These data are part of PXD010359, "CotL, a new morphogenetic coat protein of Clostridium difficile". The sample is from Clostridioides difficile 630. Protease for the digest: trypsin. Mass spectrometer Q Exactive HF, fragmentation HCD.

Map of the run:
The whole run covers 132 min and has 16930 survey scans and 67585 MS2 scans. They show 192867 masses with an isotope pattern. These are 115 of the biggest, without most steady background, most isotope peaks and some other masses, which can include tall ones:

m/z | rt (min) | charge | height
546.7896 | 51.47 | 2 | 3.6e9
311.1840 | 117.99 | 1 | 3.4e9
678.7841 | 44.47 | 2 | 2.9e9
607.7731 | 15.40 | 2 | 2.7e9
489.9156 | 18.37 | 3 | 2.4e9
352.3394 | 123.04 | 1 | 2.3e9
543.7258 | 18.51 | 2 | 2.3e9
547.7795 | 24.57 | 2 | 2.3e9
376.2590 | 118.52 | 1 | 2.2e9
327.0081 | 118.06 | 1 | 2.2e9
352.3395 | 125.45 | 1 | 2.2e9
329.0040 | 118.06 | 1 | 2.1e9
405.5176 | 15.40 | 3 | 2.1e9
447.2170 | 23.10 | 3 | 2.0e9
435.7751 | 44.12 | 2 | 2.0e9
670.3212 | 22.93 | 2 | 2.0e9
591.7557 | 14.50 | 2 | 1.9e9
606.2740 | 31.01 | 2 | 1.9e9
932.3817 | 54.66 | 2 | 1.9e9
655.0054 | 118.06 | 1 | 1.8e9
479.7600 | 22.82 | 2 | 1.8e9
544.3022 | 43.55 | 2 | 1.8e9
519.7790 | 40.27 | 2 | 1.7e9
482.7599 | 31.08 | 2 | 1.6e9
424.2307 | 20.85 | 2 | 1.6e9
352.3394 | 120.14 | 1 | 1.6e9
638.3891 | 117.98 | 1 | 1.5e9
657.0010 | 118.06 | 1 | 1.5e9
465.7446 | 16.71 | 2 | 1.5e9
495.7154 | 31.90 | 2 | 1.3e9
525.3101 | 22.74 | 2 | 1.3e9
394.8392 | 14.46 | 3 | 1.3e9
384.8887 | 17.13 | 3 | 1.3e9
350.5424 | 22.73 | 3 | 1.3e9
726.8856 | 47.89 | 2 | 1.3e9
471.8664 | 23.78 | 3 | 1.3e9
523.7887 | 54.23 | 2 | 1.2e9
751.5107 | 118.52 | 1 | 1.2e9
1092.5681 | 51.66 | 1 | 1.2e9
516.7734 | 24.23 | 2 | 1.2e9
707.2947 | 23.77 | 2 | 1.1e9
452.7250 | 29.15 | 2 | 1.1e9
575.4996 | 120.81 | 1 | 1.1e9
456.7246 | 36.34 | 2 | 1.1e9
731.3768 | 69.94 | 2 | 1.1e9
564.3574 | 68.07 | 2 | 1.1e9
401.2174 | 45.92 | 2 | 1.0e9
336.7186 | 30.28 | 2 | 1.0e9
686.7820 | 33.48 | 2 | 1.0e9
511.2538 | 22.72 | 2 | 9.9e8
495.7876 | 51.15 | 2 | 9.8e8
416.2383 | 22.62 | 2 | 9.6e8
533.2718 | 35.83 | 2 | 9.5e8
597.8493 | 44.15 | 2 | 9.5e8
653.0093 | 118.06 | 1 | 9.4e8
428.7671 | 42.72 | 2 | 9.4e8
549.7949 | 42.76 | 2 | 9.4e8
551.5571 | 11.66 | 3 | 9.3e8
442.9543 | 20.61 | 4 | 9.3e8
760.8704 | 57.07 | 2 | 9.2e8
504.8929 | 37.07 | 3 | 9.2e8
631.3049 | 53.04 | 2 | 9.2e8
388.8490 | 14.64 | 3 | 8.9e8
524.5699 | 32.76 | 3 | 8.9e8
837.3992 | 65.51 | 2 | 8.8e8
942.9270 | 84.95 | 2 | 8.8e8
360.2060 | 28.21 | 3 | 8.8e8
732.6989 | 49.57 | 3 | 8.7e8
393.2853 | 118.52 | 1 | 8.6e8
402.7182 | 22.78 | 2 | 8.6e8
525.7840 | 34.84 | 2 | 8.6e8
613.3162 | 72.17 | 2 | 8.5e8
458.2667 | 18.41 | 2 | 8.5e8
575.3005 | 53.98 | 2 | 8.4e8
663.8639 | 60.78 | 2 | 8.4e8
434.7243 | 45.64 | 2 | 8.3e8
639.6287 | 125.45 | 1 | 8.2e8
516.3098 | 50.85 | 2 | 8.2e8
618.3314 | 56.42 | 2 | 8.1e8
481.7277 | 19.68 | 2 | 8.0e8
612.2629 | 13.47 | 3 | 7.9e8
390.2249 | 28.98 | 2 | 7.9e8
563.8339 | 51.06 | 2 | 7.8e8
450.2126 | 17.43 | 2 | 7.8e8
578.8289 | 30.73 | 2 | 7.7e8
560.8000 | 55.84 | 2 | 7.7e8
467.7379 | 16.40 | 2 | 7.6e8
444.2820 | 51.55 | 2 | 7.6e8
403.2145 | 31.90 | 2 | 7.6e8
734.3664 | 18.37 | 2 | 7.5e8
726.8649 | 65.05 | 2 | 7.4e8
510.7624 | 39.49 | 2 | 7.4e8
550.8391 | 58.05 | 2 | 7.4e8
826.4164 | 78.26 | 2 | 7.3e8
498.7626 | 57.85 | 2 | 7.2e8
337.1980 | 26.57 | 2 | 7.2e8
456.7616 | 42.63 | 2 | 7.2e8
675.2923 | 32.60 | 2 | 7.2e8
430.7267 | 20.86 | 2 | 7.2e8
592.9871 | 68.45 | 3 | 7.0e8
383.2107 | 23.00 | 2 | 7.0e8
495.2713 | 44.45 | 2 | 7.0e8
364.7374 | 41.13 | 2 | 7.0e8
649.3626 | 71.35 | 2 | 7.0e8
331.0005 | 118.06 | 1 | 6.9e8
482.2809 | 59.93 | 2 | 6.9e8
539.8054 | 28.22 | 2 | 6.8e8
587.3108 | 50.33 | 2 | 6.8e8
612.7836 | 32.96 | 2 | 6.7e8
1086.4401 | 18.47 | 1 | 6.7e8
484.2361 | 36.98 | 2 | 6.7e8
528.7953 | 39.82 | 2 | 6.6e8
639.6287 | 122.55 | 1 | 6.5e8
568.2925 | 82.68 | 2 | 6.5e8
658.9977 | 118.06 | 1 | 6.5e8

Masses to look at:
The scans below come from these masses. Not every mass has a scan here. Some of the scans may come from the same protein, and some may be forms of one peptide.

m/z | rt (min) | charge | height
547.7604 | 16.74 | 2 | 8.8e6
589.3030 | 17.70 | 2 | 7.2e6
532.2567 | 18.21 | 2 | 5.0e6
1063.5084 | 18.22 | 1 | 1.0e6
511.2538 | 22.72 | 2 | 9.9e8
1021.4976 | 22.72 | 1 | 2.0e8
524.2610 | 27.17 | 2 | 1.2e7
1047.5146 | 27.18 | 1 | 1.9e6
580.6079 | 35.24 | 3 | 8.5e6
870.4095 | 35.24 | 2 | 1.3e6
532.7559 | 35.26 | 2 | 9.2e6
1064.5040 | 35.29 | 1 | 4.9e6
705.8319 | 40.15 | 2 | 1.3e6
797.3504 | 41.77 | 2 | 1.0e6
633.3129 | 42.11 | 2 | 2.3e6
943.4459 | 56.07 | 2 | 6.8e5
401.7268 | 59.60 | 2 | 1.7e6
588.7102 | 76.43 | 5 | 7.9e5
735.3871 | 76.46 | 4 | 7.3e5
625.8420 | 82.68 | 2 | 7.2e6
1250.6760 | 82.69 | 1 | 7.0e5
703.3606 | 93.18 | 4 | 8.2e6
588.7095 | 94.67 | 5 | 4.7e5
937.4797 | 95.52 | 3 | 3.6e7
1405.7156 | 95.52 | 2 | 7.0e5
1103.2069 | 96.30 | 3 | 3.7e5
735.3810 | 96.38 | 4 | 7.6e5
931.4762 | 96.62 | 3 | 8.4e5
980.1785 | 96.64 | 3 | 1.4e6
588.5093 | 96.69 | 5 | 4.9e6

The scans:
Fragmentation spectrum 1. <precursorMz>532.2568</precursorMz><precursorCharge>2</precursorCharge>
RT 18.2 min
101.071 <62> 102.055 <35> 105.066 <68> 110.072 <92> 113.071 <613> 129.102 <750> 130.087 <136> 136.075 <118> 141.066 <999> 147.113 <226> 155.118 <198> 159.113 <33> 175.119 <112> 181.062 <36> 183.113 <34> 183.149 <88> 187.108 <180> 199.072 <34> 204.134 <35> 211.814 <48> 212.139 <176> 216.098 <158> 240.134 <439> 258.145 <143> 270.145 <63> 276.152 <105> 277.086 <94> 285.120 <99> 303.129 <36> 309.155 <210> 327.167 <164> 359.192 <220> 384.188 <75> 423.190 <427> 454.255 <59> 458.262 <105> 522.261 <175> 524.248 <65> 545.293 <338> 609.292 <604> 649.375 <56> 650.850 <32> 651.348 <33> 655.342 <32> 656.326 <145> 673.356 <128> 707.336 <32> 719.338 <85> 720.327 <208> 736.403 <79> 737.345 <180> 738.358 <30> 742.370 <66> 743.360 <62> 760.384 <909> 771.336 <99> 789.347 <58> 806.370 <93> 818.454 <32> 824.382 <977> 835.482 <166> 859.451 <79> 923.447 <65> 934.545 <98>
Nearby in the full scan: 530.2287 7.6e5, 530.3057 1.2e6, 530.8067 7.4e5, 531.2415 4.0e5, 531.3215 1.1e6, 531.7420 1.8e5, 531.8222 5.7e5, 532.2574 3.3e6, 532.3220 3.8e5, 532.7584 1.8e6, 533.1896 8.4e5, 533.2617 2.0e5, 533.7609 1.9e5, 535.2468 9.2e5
What it could be:
1. (+26)-GGVSQSVM(ox)EK [90%]
Ions assigned:
* 101.071 = imm(Q)
* 102.055 = imm(E)
* 113.071 = a2
* 129.102 = y1-H2O
* 130.087 = y1-NH3
* 141.066 = b2
* 147.113 = y1
* 159.113 = internal-VS-CO
* 187.108 = internal-VS
* 212.139 = a3
* 216.098 = internal-SQ
* 240.134 = b3
* 258.145 = y2-H2O
* 276.152 = y2
* 277.086 = internal-M(ox)E
* 285.120 = internal-SQS-H2O
* 303.129 = internal-SQS
* 309.155 = b4-H2O
* 327.167 = b4
* 359.192 = y3-CH4SO
* 423.190 = y3
* 458.262 = y4-CH4SO
* 522.261 = y4
* 524.248 = b6-H2O
* 545.293 = y5-CH4SO
* 609.292 = y5
* 673.356 = y6-CH4SO
* 719.338 = y6-H2O
* 720.327 = y6-NH3
* 737.345 = y6
* 760.384 = y7-CH4SO
* 771.336 = b8-NH3
* 806.370 = y7-H2O
* 824.382 = y7
* 859.451 = y8-CH4SO
* 923.447 = y8

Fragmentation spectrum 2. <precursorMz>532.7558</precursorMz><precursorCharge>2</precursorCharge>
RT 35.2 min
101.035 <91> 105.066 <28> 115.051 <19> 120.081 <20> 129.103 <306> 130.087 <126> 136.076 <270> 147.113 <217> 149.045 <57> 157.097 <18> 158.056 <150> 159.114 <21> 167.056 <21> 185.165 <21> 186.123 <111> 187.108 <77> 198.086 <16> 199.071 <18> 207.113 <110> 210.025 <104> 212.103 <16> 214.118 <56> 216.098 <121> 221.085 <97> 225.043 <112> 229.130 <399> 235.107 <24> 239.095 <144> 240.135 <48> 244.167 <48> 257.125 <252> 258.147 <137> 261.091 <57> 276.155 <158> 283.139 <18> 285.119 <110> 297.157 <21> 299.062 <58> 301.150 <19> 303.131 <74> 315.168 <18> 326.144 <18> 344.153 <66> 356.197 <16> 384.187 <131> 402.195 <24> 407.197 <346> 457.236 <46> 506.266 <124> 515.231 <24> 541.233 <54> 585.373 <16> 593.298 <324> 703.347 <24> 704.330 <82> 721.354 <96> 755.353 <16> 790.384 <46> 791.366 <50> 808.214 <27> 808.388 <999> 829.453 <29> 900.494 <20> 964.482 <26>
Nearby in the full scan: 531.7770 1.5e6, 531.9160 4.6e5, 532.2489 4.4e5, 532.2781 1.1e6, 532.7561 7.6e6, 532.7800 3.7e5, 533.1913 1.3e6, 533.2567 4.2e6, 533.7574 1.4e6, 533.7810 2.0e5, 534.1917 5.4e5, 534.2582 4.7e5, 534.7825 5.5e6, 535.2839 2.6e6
What it could be:
1. (carb)-GGVSQSVMEK [90%]
Ions assigned:
* 101.035 = b1
* 129.103 = y1-H2O
* 130.087 = y1-NH3
* 147.113 = y1
* 157.097 = internal-GV
* 158.056 = b2
* 159.114 = internal-VS-CO
* 187.108 = internal-VS
* 198.086 = internal-SQ-H2O
* 216.098 = internal-SQ
* 229.130 = a3
* 257.125 = b3
* 258.147 = y2-H2O
* 261.091 = internal-ME
* 276.155 = y2
* 285.119 = internal-SQS-H2O
* 297.157 = y5(2+)
* 303.131 = internal-SQS
* 315.168 = internal-VSQ
* 326.144 = b4-H2O
* 344.153 = b4
* 407.197 = y3
* 506.266 = y4
* 541.233 = b6-H2O
* 593.298 = y5
* 703.347 = y6-H2O
* 704.330 = y6-NH3
* 721.354 = y6
* 790.384 = y7-H2O
* 791.366 = y7-NH3
* 808.388 = y7
* 964.482 = y9

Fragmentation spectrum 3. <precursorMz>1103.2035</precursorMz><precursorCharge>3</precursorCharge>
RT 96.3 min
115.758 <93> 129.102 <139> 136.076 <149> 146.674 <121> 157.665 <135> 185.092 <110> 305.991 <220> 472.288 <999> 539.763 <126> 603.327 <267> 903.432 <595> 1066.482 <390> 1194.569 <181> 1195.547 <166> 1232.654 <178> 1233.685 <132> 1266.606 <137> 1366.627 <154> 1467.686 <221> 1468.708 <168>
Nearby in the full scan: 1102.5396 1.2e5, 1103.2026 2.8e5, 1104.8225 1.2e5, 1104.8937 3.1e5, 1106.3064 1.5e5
What it could be:
1. VTVSLFHTAIYGMGTM(ox)ITTAQYGNEMPLSR as its M+2 isotope [45%]
2. VTVSLFHTAIYGM(ox)GTMITTAQYGNEMPLSR as its M+2 isotope [45%]
Ions assigned (top candidate):
* 136.076 = imm(Y)
* 472.288 = y4
* 603.327 = y5
* 903.432 = y8
* 1066.482 = y9
* 1194.569 = y10
* 1232.654 = b11
* 1366.627 = y12
* 1467.686 = y13

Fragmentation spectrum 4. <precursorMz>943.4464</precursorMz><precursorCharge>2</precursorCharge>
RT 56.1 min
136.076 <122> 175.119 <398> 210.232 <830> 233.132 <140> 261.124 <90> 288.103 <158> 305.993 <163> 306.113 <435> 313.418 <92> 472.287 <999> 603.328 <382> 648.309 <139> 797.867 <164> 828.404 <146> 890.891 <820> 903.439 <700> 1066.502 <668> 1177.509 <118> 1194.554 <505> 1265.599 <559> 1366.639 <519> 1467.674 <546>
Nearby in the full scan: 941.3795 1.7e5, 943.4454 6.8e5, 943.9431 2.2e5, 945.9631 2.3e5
What it could be:
1. GTM(ox)ITTAQYGNEMPLSR [99%]
Ions assigned:
* 136.076 = imm(Y)
* 175.119 = y1
* 288.103 = b3-H2O
* 306.113 = b3
* 472.287 = y4
* 603.328 = y5
* 828.404 = y7-H2O
* 903.439 = y8
* 1066.502 = y9
* 1194.554 = y10
* 1265.599 = y11
* 1366.639 = y12
* 1467.674 = y13

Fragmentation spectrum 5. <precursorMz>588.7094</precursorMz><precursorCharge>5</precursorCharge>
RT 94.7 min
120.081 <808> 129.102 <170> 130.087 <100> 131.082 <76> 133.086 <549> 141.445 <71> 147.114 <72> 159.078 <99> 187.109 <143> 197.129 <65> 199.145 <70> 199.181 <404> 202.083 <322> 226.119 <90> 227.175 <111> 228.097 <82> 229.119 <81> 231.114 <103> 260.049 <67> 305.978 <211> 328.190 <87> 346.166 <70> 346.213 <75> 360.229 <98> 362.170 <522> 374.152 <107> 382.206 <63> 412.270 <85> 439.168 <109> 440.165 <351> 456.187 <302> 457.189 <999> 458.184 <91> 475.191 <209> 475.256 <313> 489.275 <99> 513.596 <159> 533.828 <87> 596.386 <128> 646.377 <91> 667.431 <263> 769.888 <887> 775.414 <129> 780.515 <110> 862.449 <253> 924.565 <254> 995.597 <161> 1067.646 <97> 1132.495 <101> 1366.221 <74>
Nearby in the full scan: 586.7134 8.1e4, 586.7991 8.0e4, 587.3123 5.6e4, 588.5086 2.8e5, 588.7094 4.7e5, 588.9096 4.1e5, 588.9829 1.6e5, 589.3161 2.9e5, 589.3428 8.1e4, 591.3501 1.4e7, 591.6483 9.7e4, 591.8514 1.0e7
What it could be:
1. GTSPANTAAGFGDHYAGLALAAGSLAALHKK as its M+1 isotope [85%]
Ions assigned:
* 120.081 = imm(F)
* 129.102 = y1-H2O
* 130.087 = y1-NH3
* 131.082 = a2
* 147.114 = y1
* 159.078 = b2
* 228.097 = b3-H2O
* 412.270 = y3
* 457.189 = internal-FGDH
* 533.828 = y11(2+)
* 596.386 = y5
* 667.431 = y6
* 780.515 = y7
* 924.565 = y9
* 995.597 = y10

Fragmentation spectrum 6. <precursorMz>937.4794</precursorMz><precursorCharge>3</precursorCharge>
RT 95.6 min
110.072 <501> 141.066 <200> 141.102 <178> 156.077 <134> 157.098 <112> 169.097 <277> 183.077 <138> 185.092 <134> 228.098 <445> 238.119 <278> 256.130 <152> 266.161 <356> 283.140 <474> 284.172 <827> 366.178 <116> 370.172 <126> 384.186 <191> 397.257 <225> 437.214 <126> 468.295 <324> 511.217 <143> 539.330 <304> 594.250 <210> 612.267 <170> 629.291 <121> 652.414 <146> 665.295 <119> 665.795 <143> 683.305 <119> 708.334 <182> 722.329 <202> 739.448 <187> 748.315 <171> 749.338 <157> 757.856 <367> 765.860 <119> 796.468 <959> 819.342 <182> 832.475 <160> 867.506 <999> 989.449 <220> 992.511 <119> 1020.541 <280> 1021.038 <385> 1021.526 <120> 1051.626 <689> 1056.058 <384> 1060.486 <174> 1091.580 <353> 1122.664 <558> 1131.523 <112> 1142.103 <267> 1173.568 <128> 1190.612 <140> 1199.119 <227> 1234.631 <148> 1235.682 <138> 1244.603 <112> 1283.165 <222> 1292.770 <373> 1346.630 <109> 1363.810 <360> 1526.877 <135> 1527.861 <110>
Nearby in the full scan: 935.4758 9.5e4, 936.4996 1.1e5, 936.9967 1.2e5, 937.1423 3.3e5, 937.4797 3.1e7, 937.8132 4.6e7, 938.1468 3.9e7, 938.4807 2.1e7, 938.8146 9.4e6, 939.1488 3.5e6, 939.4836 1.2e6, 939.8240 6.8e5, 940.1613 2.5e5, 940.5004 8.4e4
What it could be:
1. GTSPANTAAGFGDHYAGLALAAGSLAALHK [99%]
Ions assigned:
* 110.072 = imm(H)
* 141.066 = b2-H2O
* 141.102 = internal-PA-CO
* 157.098 = internal-SP-CO
* 169.097 = internal-PA
* 185.092 = internal-SP
* 228.098 = b3-H2O
* 238.119 = internal-SPA-H2O
* 256.130 = internal-SPA
* 266.161 = y2-H2O
* 283.140 = internal-PAN
* 284.172 = y2
* 370.172 = internal-SPAN
* 384.186 = internal-PANT
* 397.257 = y3
* 468.295 = y4
* 511.217 = b6-NH3
* 539.330 = y5
* 612.267 = b7-NH3
* 629.291 = b7
* 652.414 = y6
* 683.305 = b8-NH3
* 739.448 = y7
* 796.468 = y8
* 832.475 = y17(2+)
* 867.506 = y9
* 1020.541 = y21(2+)
* 1021.038 = y21(2+) isotope
* 1051.626 = y11
* 1056.058 = y22(2+)
* 1091.580 = y23(2+)
* 1122.664 = y12
* 1142.103 = y24(2+)
* 1190.612 = y25-NH3(2+)
* 1199.119 = y25(2+)
* 1234.631 = y26(2+)
* 1283.165 = y27(2+)
* 1292.770 = y14
* 1363.810 = y15
* 1526.877 = y16

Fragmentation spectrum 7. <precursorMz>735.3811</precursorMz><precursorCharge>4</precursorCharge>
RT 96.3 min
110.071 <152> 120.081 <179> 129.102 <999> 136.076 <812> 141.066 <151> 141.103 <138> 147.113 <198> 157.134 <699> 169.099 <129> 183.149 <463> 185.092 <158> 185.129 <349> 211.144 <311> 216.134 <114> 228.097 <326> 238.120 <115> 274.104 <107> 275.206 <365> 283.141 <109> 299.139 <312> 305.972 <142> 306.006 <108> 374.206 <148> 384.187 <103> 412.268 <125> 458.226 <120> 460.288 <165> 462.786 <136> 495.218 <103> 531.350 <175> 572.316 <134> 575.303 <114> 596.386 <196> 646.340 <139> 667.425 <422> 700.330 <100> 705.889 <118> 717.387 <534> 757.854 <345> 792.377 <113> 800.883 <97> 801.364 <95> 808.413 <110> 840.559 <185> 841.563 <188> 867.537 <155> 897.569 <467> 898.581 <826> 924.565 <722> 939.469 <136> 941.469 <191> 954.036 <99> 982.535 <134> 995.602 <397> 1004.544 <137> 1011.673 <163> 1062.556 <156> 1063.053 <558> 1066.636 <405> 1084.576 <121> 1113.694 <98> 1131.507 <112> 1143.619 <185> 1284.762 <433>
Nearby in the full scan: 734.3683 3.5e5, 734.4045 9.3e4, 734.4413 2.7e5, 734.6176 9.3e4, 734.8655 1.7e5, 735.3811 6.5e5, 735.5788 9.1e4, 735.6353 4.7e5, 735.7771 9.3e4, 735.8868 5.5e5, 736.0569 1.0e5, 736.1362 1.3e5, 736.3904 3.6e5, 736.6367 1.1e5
Against scan 6, the neutral mass is about 128.08 Da heavier. Shifted by that mass, divided by the ion's charge: that scan's y4 to 596.386 (y5 here), y7 to 867.537 (y8 here), y8 to 924.565 (y9 here), y9 to 995.602 (y10 here), y21(2+) to 1084.576 (y22(2+) here).
What it could be:
1. GTSPANTAAGFGDHYAGLALAAGSLAALHKK [90%]
Ions assigned:
* 110.071 = imm(H)
* 120.081 = imm(F)
* 129.102 = y1-H2O
* 136.076 = imm(Y)
* 141.066 = b2-H2O
* 147.113 = y1
* 228.097 = b3-H2O
* 275.206 = y2
* 283.141 = internal-PAN
* 384.187 = internal-PANT
* 412.268 = y3
* 462.786 = y9(2+)
* 596.386 = y5
* 667.425 = y6
* 700.330 = b8
* 867.537 = y8
* 924.565 = y9
* 954.036 = y19(2+)
* 982.535 = y20(2+)
* 995.602 = y10
* 1066.636 = y11
* 1084.576 = y22(2+)

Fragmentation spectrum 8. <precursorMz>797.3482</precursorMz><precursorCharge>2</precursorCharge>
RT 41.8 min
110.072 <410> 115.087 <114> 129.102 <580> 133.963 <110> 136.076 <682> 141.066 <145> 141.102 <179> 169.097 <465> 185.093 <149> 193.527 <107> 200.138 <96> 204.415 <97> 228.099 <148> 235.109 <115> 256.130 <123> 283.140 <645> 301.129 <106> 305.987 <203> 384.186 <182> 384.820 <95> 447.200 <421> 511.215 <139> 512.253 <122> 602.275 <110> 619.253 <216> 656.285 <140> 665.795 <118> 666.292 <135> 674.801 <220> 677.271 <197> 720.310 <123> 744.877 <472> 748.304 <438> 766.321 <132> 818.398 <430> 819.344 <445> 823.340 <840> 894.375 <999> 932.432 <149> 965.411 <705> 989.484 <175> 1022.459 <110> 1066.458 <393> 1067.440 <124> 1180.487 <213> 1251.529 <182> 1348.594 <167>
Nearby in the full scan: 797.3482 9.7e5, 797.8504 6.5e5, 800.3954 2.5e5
What it could be:
1. GTSPANTAAGFGDHYAG [99%]
Ions assigned:
* 110.072 = imm(H)
* 136.076 = imm(Y)
* 141.066 = b2-H2O
* 141.102 = internal-PA-CO
* 169.097 = internal-PA
* 185.093 = internal-SP
* 228.099 = b3-H2O
* 235.109 = internal-YA
* 256.130 = internal-SPA
* 283.140 = internal-PAN
* 301.129 = internal-HY
* 384.186 = internal-PANT
* 447.200 = y4
* 511.215 = b6-NH3
* 619.253 = y6
* 665.795 = y14-H2O(2+)
* 666.292 = y14-NH3(2+)
* 674.801 = y14(2+)
* 748.304 = y7-H2O
* 766.321 = y7
* 823.340 = y8
* 894.375 = y9
* 965.411 = y10
* 1066.458 = y11
* 1180.487 = y12
* 1251.529 = y13
* 1348.594 = y14

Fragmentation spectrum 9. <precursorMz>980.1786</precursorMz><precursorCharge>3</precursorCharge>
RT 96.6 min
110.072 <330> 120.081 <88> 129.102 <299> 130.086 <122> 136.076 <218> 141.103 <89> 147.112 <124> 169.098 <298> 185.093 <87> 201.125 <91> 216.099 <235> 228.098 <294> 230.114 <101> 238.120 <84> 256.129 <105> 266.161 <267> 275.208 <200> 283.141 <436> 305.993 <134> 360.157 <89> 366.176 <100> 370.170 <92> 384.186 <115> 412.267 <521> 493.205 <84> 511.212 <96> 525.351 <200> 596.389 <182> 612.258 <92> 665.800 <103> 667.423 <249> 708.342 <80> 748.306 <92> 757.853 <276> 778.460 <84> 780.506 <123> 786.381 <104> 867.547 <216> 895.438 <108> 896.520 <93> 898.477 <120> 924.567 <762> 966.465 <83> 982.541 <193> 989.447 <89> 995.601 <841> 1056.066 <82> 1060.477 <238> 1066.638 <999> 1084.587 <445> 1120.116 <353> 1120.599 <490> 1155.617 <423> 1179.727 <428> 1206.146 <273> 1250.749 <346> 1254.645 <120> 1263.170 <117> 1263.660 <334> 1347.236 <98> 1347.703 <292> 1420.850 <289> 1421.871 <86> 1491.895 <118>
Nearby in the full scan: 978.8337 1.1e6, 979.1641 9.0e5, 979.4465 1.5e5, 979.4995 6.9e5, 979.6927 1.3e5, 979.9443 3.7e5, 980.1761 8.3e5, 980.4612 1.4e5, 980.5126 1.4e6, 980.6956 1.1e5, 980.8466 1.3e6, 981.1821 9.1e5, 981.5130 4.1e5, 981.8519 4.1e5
Same neutral mass as scan 7, at another charge and at about the same time. Recurring here: scan 7's y5, y6, y8, y9, y10, y11, y20(2+) and y22(2+).
What it could be:
1. GTSPANTAAGFGDHYAGLALAAGSLAALHKK [99%]
Ions assigned:
* 110.072 = imm(H)
* 120.081 = imm(F)
* 129.102 = y1-H2O
* 130.086 = y1-NH3
* 136.076 = imm(Y)
* 141.103 = internal-PA-CO
* 147.112 = y1
* 169.098 = internal-PA
* 185.093 = internal-SP
* 201.125 = internal-SL
* 216.099 = internal-NT
* 228.098 = b3-H2O
* 238.120 = internal-SPA-H2O
* 256.129 = internal-SPA
* 266.161 = internal-HK
* 275.208 = y2
* 283.141 = internal-PAN
* 370.170 = internal-SPAN
* 384.186 = internal-PANT
* 412.267 = y3
* 511.212 = b6-NH3
* 525.351 = y4
* 596.389 = y5
* 612.258 = b7-NH3
* 667.423 = y6
* 780.506 = y7
* 867.547 = y8
* 896.520 = y18(2+)
* 898.477 = y28(3+)
* 924.567 = y9
* 982.541 = y20(2+)
* 995.601 = y10
* 1056.066 = y21(2+)
* 1066.638 = y11
* 1084.587 = y22(2+)
* 1120.116 = y23(2+)
* 1155.617 = y24(2+)
* 1179.727 = y12
* 1206.146 = y25(2+)
* 1250.749 = y13
* 1254.645 = y26-NH3(2+)
* 1263.170 = y26(2+)
* 1347.236 = y28(2+)
* 1420.850 = y15
* 1491.895 = y16

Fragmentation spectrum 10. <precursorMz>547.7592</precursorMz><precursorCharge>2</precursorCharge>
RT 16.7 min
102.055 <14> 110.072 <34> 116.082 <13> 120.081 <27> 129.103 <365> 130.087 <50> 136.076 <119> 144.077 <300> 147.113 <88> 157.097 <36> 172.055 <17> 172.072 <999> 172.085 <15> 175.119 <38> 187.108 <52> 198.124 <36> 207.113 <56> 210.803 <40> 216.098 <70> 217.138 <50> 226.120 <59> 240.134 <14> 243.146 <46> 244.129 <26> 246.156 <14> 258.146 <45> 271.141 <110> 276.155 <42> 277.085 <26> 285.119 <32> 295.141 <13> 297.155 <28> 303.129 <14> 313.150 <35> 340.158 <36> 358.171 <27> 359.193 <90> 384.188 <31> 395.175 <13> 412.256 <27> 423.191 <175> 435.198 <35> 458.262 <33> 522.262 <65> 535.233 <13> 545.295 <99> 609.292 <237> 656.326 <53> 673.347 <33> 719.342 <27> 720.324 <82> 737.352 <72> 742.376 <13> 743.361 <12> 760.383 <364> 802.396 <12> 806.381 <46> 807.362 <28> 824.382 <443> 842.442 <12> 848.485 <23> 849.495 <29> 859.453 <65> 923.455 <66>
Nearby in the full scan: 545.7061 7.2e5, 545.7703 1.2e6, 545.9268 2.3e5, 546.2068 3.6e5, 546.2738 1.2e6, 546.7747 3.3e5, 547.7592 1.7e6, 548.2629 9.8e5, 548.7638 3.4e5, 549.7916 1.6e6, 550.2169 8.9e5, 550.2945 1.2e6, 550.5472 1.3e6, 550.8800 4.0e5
Against scan 1, this peptide measures about 31.00 Da heavier. Shared peaks include scan 1's y1, y2, y3, y4, y5, y6, y7 and y8. Moved by the same mass: that scan's b2 to 172.072, b3 to 271.141, b4 to 358.171.
What it could be:
1. (cam)-GGVSQSVM(ox)EK [70%]
Ions assigned:
* 102.055 = imm(E)
* 129.103 = y1-H2O
* 130.087 = y1-NH3
* 144.077 = a2
* 147.113 = y1
* 157.097 = internal-GV
* 172.072 = b2
* 187.108 = internal-VS
* 216.098 = internal-SQ
* 226.120 = internal-GVS-H2O
* 243.146 = a3
* 244.129 = internal-GVS
* 258.146 = y2-H2O
* 271.141 = b3
* 276.155 = y2
* 277.085 = internal-M(ox)E
* 285.119 = internal-SQS-H2O
* 303.129 = internal-SQS
* 340.158 = b4-H2O
* 358.171 = b4
* 359.193 = y3-CH4SO
* 423.191 = y3
* 458.262 = y4-CH4SO
* 522.262 = y4
* 545.295 = y5-CH4SO
* 609.292 = y5
* 719.342 = y6-H2O
* 720.324 = y6-NH3
* 737.352 = y6
* 760.383 = y7-CH4SO
* 807.362 = y7-NH3
* 824.382 = y7
* 859.453 = y8-CH4SO
* 923.455 = y8

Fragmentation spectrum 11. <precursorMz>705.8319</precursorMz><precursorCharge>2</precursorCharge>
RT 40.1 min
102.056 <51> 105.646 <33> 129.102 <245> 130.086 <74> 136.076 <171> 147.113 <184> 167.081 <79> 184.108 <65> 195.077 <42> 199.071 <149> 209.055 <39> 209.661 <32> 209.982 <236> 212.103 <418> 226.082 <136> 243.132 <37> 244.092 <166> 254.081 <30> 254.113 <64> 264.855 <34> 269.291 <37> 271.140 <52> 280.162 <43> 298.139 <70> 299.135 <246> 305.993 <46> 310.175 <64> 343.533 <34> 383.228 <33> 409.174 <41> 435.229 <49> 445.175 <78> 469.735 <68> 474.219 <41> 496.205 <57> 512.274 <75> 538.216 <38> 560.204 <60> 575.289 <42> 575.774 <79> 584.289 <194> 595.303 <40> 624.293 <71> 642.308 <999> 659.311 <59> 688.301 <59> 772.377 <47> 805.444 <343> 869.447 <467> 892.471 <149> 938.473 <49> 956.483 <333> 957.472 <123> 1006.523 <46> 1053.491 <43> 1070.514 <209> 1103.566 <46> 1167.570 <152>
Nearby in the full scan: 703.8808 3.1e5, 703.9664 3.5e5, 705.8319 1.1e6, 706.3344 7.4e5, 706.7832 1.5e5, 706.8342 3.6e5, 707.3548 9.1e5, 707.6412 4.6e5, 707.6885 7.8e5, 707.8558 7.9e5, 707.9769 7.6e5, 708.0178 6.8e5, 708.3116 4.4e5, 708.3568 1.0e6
What it could be:
1. ENPNSPLM(ox)TTYK [99%]
Ions assigned:
* 102.056 = a1
* 129.102 = y1-H2O
* 130.086 = y1-NH3
* 136.076 = imm(Y)
* 147.113 = y1
* 226.082 = b2-H2O
* 244.092 = b2
* 299.135 = internal-PNS
* 310.175 = y2
* 435.229 = y7(2+)
* 469.735 = y8-H2O(2+)
* 512.274 = y4
* 575.289 = y10-H2O(2+)
* 575.774 = y10-NH3(2+)
* 584.289 = y10(2+)
* 659.311 = y5
* 772.377 = y6
* 805.444 = y7-CH4SO
* 869.447 = y7
* 938.473 = y8-H2O
* 956.483 = y8
* 1006.523 = y9-CH4SO
* 1053.491 = y9-NH3
* 1070.514 = y9
* 1103.566 = y10-CH4SO
* 1167.570 = y10

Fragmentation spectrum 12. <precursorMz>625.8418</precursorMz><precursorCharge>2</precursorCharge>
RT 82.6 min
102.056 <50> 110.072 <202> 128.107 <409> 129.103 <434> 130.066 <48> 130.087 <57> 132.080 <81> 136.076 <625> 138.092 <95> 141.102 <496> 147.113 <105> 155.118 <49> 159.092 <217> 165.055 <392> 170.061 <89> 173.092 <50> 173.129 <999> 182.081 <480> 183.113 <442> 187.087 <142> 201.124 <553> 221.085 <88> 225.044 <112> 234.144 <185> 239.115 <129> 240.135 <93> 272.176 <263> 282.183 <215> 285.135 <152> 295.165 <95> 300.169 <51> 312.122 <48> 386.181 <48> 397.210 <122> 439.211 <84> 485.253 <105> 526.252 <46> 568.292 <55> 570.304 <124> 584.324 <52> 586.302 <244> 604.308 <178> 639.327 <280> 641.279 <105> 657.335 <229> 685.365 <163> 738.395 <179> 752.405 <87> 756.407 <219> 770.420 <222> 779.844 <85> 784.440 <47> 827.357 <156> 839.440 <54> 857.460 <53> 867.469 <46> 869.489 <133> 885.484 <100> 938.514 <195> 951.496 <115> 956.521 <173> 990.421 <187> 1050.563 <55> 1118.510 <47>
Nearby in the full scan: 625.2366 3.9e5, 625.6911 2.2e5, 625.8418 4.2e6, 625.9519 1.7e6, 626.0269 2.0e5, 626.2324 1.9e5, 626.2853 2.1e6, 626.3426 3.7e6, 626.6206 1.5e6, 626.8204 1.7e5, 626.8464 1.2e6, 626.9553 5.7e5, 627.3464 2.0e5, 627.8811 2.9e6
What it could be:
1. VTVSLFHTAIY [99%]
Ions assigned:
* 110.072 = imm(H)
* 136.076 = imm(Y)
* 173.092 = internal-TA
* 173.129 = a2
* 182.081 = y1
* 183.113 = b2-H2O
* 201.124 = b2
* 239.115 = internal-HT
* 282.183 = b3-H2O
* 285.135 = internal-FH
* 295.165 = y2
* 386.181 = internal-FHT
* 485.253 = internal-SLFH
* 586.302 = y5-H2O
* 604.308 = y5
* 784.440 = b7
* 867.469 = b8-H2O
* 885.484 = b8
* 938.514 = b9-H2O
* 951.496 = y8
* 956.521 = b9
* 1050.563 = y9

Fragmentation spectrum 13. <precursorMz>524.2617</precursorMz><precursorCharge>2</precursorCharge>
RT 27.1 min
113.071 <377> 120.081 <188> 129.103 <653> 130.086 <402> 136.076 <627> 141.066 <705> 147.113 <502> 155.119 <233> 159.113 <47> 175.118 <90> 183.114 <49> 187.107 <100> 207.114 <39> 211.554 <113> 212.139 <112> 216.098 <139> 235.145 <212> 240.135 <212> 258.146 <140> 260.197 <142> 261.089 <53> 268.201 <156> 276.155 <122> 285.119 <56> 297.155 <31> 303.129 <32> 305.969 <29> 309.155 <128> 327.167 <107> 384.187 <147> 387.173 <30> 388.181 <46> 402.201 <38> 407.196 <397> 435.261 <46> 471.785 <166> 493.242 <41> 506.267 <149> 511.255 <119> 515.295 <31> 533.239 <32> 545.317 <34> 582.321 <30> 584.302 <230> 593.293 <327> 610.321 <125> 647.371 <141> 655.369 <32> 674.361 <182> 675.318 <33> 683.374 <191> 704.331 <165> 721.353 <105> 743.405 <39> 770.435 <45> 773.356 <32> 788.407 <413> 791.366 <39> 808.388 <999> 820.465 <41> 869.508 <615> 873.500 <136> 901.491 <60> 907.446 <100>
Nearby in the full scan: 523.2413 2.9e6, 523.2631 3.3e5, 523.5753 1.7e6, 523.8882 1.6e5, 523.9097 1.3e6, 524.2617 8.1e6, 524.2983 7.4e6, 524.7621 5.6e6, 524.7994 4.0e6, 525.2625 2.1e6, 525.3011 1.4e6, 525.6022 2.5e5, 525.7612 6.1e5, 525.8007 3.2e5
Compared with scan 1, this peptide measures about 15.99 Da lighter. The peaks in common include that scan's b2, b3, b4, y1 and y2. Shifted by that mass: scan 1's y3 to 407.196, y4 to 506.267, y5 to 593.293, y6 to 721.353, y7 to 808.388.
What it could be:
1. (+26)-GGVSQSVMEK [85%]
Ions assigned:
* 113.071 = a2
* 129.103 = y1-H2O
* 130.086 = y1-NH3
* 141.066 = b2
* 147.113 = y1
* 159.113 = internal-VS-CO
* 187.107 = internal-VS
* 212.139 = a3
* 216.098 = internal-SQ
* 240.135 = b3
* 258.146 = y2-H2O
* 261.089 = internal-ME
* 276.155 = y2
* 285.119 = internal-SQS-H2O
* 297.155 = y5(2+)
* 303.129 = internal-SQS
* 309.155 = b4-H2O
* 327.167 = b4
* 402.201 = internal-VSQS
* 407.196 = y3
* 506.267 = y4
* 593.293 = y5
* 704.331 = y6-NH3
* 721.353 = y6
* 791.366 = y7-NH3
* 808.388 = y7
* 907.446 = y8

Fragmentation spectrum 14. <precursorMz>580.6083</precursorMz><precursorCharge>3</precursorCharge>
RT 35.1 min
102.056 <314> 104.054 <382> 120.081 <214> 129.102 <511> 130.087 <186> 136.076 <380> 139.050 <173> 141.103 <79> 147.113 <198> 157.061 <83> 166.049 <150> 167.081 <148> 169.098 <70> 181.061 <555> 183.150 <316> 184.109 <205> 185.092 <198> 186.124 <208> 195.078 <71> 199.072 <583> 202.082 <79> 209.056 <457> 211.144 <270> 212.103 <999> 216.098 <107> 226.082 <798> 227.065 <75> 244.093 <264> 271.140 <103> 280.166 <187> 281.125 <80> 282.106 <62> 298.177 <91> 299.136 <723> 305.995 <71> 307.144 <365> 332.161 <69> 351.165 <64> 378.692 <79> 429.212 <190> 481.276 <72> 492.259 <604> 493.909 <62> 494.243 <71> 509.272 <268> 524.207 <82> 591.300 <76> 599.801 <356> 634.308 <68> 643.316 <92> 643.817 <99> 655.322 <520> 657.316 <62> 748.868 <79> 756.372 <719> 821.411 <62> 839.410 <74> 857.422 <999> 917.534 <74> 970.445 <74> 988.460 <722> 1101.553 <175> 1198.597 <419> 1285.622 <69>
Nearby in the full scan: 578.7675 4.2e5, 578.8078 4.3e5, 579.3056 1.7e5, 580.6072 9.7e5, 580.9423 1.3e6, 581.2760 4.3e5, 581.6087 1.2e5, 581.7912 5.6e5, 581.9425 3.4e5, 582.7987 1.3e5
Compared with scan 11, this peptide measures about 329.15 Da heavier. Shared peaks include that scan's b2 and y1. Moved by the same mass, divided by the ion's charge: scan 11's y5 to 988.460 (y7 here), y6 to 1101.553 (y8 here), y7 to 1198.597 (y9 here), y7(2+) to 599.801 (y9(2+) here), y8 to 1285.622 (y10 here).
What it could be:
1. ENPNSPLMTTYK(cam)C(cam)K [90%]
Ions assigned:
* 102.056 = a1
* 104.054 = imm(M)
* 129.102 = y1-H2O
* 130.087 = y1-NH3
* 136.076 = imm(Y)
* 147.113 = y1
* 167.081 = internal-SP-H2O
* 183.150 = internal-PL-CO
* 184.109 = internal-NP-CO
* 185.092 = internal-SP
* 202.082 = internal-NS
* 211.144 = internal-PL
* 212.103 = internal-NP
* 216.098 = a2
* 226.082 = b2-H2O
* 227.065 = b2-NH3
* 244.093 = b2
* 280.166 = internal-SPL-H2O
* 281.125 = internal-PNS-H2O
* 298.177 = internal-SPL
* 299.136 = internal-PNS
* 307.144 = y2
* 378.692 = y5(2+)
* 429.212 = y6(2+)
* 492.259 = y3
* 509.272 = internal-PNSPL
* 524.207 = b5-H2O
* 599.801 = y9(2+)
* 634.308 = y10-H2O(2+)
* 643.316 = y10(2+)
* 643.817 = y10(2+) isotope
* 655.322 = y4
* 748.868 = y12(2+)
* 756.372 = y5
* 839.410 = y6-H2O
* 857.422 = y6
* 970.445 = y7-H2O
* 988.460 = y7
* 1101.553 = y8
* 1198.597 = y9
* 1285.622 = y10

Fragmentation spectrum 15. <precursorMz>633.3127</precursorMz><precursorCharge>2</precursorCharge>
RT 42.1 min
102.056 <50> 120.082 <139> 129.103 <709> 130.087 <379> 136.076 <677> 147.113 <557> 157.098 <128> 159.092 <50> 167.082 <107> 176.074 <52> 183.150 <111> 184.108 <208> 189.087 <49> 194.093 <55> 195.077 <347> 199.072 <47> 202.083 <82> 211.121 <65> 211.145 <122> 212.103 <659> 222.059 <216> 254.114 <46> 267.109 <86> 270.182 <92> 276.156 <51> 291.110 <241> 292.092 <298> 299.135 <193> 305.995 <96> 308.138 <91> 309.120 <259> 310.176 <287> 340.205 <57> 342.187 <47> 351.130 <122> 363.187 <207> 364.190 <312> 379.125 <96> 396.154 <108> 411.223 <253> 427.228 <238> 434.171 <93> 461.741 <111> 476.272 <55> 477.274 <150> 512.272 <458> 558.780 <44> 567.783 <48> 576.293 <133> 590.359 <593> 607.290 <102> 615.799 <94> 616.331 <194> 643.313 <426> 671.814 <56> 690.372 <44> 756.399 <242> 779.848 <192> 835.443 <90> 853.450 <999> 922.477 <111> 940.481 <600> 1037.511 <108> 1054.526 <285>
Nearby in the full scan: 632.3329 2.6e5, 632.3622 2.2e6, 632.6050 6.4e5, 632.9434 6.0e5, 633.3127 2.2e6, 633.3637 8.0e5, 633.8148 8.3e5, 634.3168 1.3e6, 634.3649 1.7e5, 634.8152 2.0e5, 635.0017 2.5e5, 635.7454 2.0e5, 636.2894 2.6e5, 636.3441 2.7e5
Relative to scan 11, this peptide measures about 145.04 Da lighter. Shared peaks include that scan's y1, y2 and y4.
What it could be:
1. NPNSPLMTTYK [99%]
Ions assigned:
* 129.103 = y1-H2O
* 130.087 = y1-NH3
* 136.076 = imm(Y)
* 147.113 = y1
* 183.150 = internal-PL-CO
* 184.108 = a2
* 194.093 = b2-H2O
* 195.077 = b2-NH3
* 202.083 = internal-NS
* 211.145 = internal-PL
* 212.103 = b2
* 299.135 = internal-PNS
* 308.138 = b3-H2O
* 309.120 = b3-NH3
* 310.176 = y2
* 342.187 = internal-PLM
* 396.154 = b4-NH3
* 411.223 = y3
* 427.228 = y7(2+)
* 461.741 = y8-H2O(2+)
* 512.272 = y4
* 567.783 = y10-NH3(2+)
* 576.293 = y10(2+)
* 643.313 = y5
* 756.399 = y6
* 835.443 = y7-H2O
* 853.450 = y7
* 922.477 = y8-H2O
* 940.481 = y8
* 1054.526 = y9

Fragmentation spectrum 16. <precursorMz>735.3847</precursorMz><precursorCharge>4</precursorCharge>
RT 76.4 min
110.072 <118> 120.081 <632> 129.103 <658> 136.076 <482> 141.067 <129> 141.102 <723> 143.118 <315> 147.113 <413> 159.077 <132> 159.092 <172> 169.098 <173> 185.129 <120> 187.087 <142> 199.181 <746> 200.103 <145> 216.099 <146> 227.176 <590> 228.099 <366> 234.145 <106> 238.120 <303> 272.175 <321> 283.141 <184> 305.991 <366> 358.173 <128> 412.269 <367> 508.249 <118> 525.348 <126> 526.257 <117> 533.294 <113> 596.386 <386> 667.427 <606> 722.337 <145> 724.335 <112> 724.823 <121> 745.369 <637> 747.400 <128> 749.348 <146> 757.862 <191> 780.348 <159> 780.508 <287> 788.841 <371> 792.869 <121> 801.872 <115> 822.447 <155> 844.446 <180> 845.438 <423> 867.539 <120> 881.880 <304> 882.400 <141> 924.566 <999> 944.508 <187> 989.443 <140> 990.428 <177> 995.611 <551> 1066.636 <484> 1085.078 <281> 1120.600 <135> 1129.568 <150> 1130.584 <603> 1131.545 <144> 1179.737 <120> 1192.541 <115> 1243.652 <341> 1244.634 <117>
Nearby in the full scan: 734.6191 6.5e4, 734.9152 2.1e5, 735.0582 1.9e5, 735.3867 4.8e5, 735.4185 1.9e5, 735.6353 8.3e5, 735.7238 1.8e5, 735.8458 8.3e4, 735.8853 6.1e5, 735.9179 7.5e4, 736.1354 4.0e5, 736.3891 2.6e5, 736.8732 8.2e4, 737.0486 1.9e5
Same neutral mass as scan 9, in a different charge state, but 20 min earlier. The peaks in common include scan 9's y5, y6, y7, y8, y9, y10, y11 and y12.
What it could be:
1. GTSPANTAAGFGDHYAGLALAAGSLAALHKK [90%]
Ions assigned:
* 110.072 = imm(H)
* 120.081 = imm(F)
* 129.103 = y1-H2O
* 136.076 = imm(Y)
* 141.067 = b2-H2O
* 147.113 = y1
* 159.077 = b2
* 200.103 = internal-AAG
* 216.099 = internal-AGS
* 228.099 = b3-H2O
* 283.141 = internal-PAN
* 358.173 = internal-ANTA
* 412.269 = y3
* 525.348 = y4
* 596.386 = y5
* 667.427 = y6
* 780.508 = y7
* 867.539 = y8
* 924.566 = y9
* 995.611 = y10
* 1066.636 = y11
* 1179.737 = y12

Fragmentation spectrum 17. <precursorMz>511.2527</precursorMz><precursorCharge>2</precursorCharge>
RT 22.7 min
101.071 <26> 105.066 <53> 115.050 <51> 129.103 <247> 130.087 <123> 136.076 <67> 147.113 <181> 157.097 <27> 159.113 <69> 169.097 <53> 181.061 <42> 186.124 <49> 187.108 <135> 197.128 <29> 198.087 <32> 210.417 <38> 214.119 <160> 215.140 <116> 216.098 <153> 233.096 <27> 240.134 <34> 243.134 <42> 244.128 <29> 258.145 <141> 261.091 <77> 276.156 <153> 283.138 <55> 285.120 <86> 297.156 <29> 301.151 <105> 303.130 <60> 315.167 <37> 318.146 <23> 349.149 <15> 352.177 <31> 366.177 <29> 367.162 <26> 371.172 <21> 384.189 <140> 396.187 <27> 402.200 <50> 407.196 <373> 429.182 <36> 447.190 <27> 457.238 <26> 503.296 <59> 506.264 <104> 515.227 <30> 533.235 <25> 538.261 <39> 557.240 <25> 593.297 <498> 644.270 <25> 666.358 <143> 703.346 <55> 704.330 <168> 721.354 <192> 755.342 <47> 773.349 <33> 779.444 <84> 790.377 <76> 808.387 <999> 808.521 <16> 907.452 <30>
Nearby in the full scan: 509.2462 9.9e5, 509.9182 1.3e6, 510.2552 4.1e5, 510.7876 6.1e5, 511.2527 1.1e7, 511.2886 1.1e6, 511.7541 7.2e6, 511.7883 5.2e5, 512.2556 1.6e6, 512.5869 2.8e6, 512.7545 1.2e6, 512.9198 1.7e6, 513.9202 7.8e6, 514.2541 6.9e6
Against scan 13, this peptide measures about 26.02 Da lighter. Recurring here: scan 13's y2, y3, y4, y5, y5(2+), y6, y7 and y8. Shifted by that mass: that scan's b2 to 115.050, b3 to 214.119, b4 to 301.151.
What it could be:
1. GGVSQSVMEK [99%]
Ions assigned:
* 101.071 = imm(Q)
* 115.050 = b2
* 129.103 = y1-H2O
* 130.087 = y1-NH3
* 147.113 = y1
* 157.097 = internal-GV
* 159.113 = internal-VS-CO
* 169.097 = internal-VS-H2O
* 186.124 = a3
* 187.108 = internal-VS
* 198.087 = internal-SQ-H2O
* 214.119 = b3
* 216.098 = internal-SQ
* 233.096 = internal-ME-CO
* 244.128 = internal-GVS
* 258.145 = y2-H2O
* 261.091 = internal-ME
* 276.156 = y2
* 283.138 = b4-H2O
* 285.120 = internal-SQS-H2O
* 297.156 = y5(2+)
* 301.151 = b4
* 303.130 = internal-SQS
* 315.167 = internal-VSQ
* 318.146 = internal-SVM
* 352.177 = y6-H2O(2+)
* 396.187 = y7-NH3(2+)
* 402.200 = internal-VSQS
* 407.196 = y3
* 447.190 = internal-SVME
* 506.264 = y4
* 593.297 = y5
* 703.346 = y6-H2O
* 704.330 = y6-NH3
* 721.354 = y6
* 790.377 = y7-H2O
* 808.387 = y7
* 907.452 = y8

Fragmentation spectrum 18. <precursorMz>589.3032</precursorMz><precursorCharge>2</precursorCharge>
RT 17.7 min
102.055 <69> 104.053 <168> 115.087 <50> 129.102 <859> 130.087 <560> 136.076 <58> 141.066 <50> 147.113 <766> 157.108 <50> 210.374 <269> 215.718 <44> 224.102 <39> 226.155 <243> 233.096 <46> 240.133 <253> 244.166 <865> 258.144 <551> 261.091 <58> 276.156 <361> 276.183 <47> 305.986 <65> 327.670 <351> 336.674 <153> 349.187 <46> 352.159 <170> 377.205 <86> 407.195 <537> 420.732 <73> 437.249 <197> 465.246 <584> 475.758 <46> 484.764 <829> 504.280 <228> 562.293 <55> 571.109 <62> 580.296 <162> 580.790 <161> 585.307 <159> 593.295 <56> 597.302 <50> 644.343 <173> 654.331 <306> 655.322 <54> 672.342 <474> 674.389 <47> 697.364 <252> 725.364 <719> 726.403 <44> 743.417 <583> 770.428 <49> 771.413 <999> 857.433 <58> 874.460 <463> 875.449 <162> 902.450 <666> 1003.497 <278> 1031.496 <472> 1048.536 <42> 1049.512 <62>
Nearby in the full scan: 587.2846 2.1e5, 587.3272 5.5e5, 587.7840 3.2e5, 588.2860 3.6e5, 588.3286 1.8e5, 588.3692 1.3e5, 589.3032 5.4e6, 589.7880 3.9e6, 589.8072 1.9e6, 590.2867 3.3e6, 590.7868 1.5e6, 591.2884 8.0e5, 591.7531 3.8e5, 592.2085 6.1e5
Against scan 17, this peptide measures about 156.10 Da heavier. Shared peaks include that scan's y1, y2, y3 and y5.
What it could be:
1. RGGVSQSVMEK [99%]
Ions assigned:
* 102.055 = imm(E)
* 104.053 = imm(M)
* 129.102 = y1-H2O
* 130.087 = y1-NH3
* 147.113 = y1
* 233.096 = internal-ME-CO
* 258.144 = y2-H2O
* 261.091 = internal-ME
* 276.156 = y2
* 327.670 = b7-H2O(2+)
* 336.674 = b7(2+)
* 377.205 = b8-H2O(2+)
* 407.195 = y3
* 580.296 = p-H2O(2+)
* 580.790 = p-NH3(2+)
* 585.307 = b6
* 593.295 = y5
* 644.343 = a7
* 654.331 = b7-H2O
* 655.322 = b7-NH3
* 672.342 = b7
* 743.417 = a8
* 771.413 = b8
* 874.460 = a9
* 902.450 = b9
* 1003.497 = y10-H2O
* 1031.496 = b10

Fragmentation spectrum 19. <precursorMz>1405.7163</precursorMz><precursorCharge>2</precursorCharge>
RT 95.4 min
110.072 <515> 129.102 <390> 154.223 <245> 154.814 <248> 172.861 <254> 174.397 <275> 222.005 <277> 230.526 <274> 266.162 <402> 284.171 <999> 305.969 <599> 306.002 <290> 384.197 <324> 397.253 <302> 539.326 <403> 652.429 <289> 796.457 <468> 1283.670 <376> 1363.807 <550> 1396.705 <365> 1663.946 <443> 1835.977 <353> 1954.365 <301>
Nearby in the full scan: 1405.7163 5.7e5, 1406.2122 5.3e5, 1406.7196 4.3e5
The same neutral mass as scan 6, in a different charge state and at about the same time. Recurring here: that scan's y2, y3, y5, y8 and y15.
What it could be:
1. GTSPANTAAGFGDHYAGLALAAGSLAALHK [60%]
Ions assigned:
* 110.072 = imm(H)
* 129.102 = y1-H2O
* 266.162 = y2-H2O
* 284.171 = y2
* 397.253 = y3
* 539.326 = y5
* 796.457 = y8
* 1363.807 = y15
* 1396.705 = p-H2O(2+)
* 1663.946 = y17
* 1835.977 = y19

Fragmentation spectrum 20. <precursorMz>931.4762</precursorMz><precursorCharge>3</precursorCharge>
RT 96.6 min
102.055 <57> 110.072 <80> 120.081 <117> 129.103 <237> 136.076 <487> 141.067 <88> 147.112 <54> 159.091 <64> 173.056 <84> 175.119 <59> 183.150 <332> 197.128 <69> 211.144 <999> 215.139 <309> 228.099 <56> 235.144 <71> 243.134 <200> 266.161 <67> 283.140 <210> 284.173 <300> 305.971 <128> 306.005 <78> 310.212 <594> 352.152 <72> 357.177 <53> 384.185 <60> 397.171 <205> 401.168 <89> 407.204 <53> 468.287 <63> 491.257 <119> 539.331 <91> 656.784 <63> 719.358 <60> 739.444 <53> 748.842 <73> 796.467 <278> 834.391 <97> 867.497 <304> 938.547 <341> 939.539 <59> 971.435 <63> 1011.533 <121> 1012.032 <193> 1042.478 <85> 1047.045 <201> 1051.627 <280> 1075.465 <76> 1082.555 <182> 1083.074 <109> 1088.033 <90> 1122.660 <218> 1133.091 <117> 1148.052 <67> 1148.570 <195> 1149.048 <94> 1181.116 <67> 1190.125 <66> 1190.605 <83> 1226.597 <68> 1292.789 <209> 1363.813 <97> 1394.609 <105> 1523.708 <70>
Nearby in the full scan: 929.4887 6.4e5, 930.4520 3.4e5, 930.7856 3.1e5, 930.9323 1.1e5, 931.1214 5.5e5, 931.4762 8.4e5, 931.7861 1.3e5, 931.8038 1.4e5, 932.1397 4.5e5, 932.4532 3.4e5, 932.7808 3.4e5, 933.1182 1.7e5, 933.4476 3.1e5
Against scan 6, the neutral mass is about 18.01 Da lighter. Recurring here: that scan's y5, y7, y8, y9, y11, y12, y14 and y15. Shifted by that mass, divided by the ion's charge: scan 6's y21(2+) to 1011.533, y22(2+) to 1047.045, y23(2+) to 1082.555, y24(2+) to 1133.091, y25(2+) to 1190.125.
What it could be:
1. GTSPANTAAGFGD(-h2o)HYAGLALAAGSLAALHK [80%]
Ions assigned:
* 110.072 = imm(H)
* 120.081 = imm(F)
* 129.103 = y1-H2O
* 136.076 = imm(Y)
* 141.067 = b2-H2O
* 147.112 = y1
* 228.099 = b3-H2O
* 266.161 = y2-H2O
* 283.140 = internal-PAN
* 284.173 = y2
* 357.177 = internal-TSPA
* 384.185 = internal-PANT
* 468.287 = y4
* 539.331 = y5
* 739.444 = y7
* 796.467 = y8
* 867.497 = y9
* 938.547 = y10
* 1011.533 = y21(2+)
* 1012.032 = y21(2+) isotope
* 1047.045 = y22(2+)
* 1051.627 = y11
* 1082.555 = y23(2+)
* 1122.660 = y12
* 1133.091 = y24(2+)
* 1181.116 = y25-H2O(2+)
* 1190.125 = y25(2+)
* 1292.789 = y14
* 1363.813 = y15

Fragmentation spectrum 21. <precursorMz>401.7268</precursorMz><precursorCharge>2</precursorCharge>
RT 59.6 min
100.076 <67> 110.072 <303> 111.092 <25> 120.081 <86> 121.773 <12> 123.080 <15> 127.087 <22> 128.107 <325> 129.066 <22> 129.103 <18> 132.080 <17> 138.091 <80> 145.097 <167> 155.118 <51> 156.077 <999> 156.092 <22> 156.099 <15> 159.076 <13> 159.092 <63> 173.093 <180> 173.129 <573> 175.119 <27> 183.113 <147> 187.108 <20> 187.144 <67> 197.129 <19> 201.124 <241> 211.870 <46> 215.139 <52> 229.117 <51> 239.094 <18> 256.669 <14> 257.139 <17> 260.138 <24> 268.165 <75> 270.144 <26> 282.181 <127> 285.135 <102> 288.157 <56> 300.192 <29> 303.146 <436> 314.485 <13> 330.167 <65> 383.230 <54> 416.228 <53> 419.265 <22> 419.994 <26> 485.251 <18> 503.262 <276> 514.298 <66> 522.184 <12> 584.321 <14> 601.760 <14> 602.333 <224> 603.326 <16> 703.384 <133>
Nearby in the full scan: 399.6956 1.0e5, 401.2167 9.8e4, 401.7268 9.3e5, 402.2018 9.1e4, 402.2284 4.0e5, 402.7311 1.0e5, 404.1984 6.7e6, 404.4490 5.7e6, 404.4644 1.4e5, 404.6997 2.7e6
Relative to scan 12, the neutral mass is about 448.23 Da lighter. Recurring here: that scan's b2. Shifted by that mass: scan 12's y5 to 156.077 (y1 here), y8 to 503.262 (y4 here), y9 to 602.333 (y5 here).
What it could be:
1. VTVSLFH [99%]
Ions assigned:
* 110.072 = imm(H)
* 120.081 = imm(F)
* 156.077 = y1
* 173.129 = a2
* 183.113 = b2-H2O
* 187.108 = internal-VS
* 201.124 = b2
* 270.144 = internal-TVS-H2O
* 282.181 = b3-H2O
* 285.135 = y2-H2O
* 288.157 = internal-TVS
* 300.192 = b3
* 303.146 = y2
* 416.228 = y3
* 485.251 = y4-H2O
* 503.262 = y4
* 584.321 = y5-H2O
* 602.333 = y5
* 703.384 = y6

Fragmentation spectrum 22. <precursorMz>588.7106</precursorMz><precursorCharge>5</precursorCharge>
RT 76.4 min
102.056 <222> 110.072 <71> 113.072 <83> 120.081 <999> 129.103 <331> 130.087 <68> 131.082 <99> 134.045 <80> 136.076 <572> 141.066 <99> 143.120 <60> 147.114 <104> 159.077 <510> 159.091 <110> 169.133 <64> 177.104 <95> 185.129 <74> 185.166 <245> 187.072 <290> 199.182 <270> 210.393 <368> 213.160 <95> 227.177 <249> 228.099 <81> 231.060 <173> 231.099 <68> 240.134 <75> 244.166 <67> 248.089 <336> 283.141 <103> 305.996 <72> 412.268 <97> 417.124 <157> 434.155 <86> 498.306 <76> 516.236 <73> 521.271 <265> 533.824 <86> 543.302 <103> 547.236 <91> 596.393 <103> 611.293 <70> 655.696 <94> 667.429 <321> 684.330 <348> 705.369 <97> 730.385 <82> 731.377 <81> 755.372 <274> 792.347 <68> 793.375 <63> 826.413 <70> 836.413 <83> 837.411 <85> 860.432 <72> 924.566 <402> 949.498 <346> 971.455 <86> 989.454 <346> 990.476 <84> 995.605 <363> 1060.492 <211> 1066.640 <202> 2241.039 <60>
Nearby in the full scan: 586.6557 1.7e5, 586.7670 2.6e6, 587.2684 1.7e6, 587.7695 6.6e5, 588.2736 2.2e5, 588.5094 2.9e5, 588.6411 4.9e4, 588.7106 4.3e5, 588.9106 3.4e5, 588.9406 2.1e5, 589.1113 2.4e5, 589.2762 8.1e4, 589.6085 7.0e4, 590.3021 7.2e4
What it could be:
1. GTSPANTAAGFGDHYAGLALAAGSLAALHKK as its M+1 isotope [90%]
Ions assigned:
* 110.072 = imm(H)
* 120.081 = imm(F)
* 129.103 = y1-H2O
* 130.087 = y1-NH3
* 131.082 = a2
* 136.076 = imm(Y)
* 141.066 = b2-H2O
* 147.114 = y1
* 159.077 = b2
* 228.099 = b3-H2O
* 283.141 = internal-PAN
* 412.268 = y3
* 498.306 = y10(2+)
* 533.824 = y11(2+)
* 596.393 = y5
* 667.429 = y6
* 924.566 = y9
* 995.605 = y10
* 1066.640 = y11

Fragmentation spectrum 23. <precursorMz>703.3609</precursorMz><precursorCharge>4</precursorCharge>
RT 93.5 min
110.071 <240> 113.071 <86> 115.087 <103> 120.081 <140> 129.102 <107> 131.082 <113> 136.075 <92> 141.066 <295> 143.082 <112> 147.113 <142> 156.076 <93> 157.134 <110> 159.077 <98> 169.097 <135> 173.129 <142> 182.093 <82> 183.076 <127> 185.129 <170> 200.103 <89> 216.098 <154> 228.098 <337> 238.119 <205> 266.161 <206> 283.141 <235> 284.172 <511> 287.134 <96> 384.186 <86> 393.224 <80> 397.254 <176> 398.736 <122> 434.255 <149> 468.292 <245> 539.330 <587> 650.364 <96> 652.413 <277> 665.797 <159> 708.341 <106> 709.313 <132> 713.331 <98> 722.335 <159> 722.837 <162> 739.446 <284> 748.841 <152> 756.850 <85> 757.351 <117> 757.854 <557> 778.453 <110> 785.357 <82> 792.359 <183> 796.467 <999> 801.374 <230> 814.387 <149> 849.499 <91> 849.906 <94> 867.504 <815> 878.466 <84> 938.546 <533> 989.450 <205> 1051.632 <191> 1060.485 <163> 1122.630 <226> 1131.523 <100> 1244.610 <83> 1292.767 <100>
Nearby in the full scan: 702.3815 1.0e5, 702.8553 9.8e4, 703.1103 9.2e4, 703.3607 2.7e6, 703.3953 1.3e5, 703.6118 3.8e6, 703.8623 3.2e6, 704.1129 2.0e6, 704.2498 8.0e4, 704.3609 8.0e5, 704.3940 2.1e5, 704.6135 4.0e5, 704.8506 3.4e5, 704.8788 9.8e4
Same neutral mass as scan 6, at another charge, but 2 min earlier. The peaks in common include that scan's y4, y5, y6, y7, y8, y9, y11 and y14.
What it could be:
1. GTSPANTAAGFGDHYAGLALAAGSLAALHK [90%]
Ions assigned:
* 110.071 = imm(H)
* 115.087 = internal-AA-CO
* 120.081 = imm(F)
* 129.102 = y1-H2O
* 131.082 = a2
* 136.075 = imm(Y)
* 141.066 = b2-H2O
* 143.082 = internal-AA
* 147.113 = y1
* 157.134 = internal-LA-CO
* 159.077 = b2
* 169.097 = internal-PA
* 185.129 = internal-LA
* 200.103 = internal-AAG
* 216.098 = internal-NT
* 228.098 = b3-H2O
* 266.161 = y8(3+)
* 283.141 = internal-PAN
* 284.172 = y2
* 287.134 = internal-ANT
* 384.186 = internal-PANT
* 393.224 = internal-AALH
* 397.254 = y3
* 398.736 = y8(2+)
* 434.255 = y9(2+)
* 468.292 = y4
* 539.330 = y5
* 652.413 = y6
* 739.446 = y7
* 778.453 = y8-H2O
* 796.467 = y8
* 849.499 = y9-H2O
* 867.504 = y9
* 938.546 = y10
* 1051.632 = y11
* 1292.767 = y14

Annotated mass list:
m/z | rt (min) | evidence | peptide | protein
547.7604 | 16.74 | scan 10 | (cam)-GGVSQSVM(ox)EK (uncertain) | hadA, if the peptide is right
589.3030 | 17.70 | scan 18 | RGGVSQSVMEK | hadA
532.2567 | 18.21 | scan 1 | (+26)-GGVSQSVM(ox)EK | hadA
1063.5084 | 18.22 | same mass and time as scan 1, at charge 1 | (+26)-GGVSQSVM(ox)EK | hadA
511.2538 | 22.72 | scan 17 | GGVSQSVMEK | hadA
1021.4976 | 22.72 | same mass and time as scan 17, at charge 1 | GGVSQSVMEK | hadA
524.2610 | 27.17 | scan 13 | (+26)-GGVSQSVMEK | hadA
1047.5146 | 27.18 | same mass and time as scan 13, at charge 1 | (+26)-GGVSQSVMEK | hadA
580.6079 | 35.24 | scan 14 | ENPNSPLMTTYK(cam)C(cam)K | hadA
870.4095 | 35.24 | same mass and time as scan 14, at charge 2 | ENPNSPLMTTYK(cam)C(cam)K | hadA
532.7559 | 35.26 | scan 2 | (carb)-GGVSQSVMEK | hadA
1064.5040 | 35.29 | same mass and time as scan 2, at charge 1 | (carb)-GGVSQSVMEK | hadA
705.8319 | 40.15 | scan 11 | ENPNSPLM(ox)TTYK | hadA
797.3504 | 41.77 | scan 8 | GTSPANTAAGFGDHYAG | hadA
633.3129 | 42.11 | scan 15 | NPNSPLMTTYK | hadA
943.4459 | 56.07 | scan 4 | GTM(ox)ITTAQYGNEMPLSR | hadA
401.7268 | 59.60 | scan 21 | VTVSLFH | hadA
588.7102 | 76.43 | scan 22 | GTSPANTAAGFGDHYAGLALAAGSLAALHKK as its M+1 isotope | hadA
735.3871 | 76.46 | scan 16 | GTSPANTAAGFGDHYAGLALAAGSLAALHKK | hadA
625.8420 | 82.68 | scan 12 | VTVSLFHTAIY | hadA
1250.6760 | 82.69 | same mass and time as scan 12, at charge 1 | VTVSLFHTAIY | hadA
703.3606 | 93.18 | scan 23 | GTSPANTAAGFGDHYAGLALAAGSLAALHK | hadA
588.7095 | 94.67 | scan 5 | GTSPANTAAGFGDHYAGLALAAGSLAALHKK as its M+1 isotope | hadA
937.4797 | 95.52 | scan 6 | GTSPANTAAGFGDHYAGLALAAGSLAALHK | hadA
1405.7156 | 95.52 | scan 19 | GTSPANTAAGFGDHYAGLALAAGSLAALHK (uncertain) | hadA, if the peptide is right
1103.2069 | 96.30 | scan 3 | VTVSLFHTAIYGMGTM(ox)ITTAQYGNEMPLSR as its M+2 isotope (site uncertain) | hadA
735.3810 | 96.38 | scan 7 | GTSPANTAAGFGDHYAGLALAAGSLAALHKK | hadA
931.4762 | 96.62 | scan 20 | GTSPANTAAGFGD(-h2o)HYAGLALAAGSLAALHK (uncertain) | hadA, if the peptide is right
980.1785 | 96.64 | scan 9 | GTSPANTAAGFGDHYAGLALAAGSLAALHKK | hadA
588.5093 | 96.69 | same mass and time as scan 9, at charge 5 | GTSPANTAAGFGDHYAGLALAAGSLAALHKK | hadA

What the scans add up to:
- Scans 1, 2, 3, 4, 5, 6, 7, 8, 9, 11, 12, 13, 14, 15, 16, 17, 18, 21, 22 and 23: 12 peptides of (R)-2-hydroxy-4-methylpentanoate CoA-transferase (hadA, Q5U921). These scans cover residues 148-189 and 198-241 of its 399 residues. Scans 10, 19 and 20 may belong here too.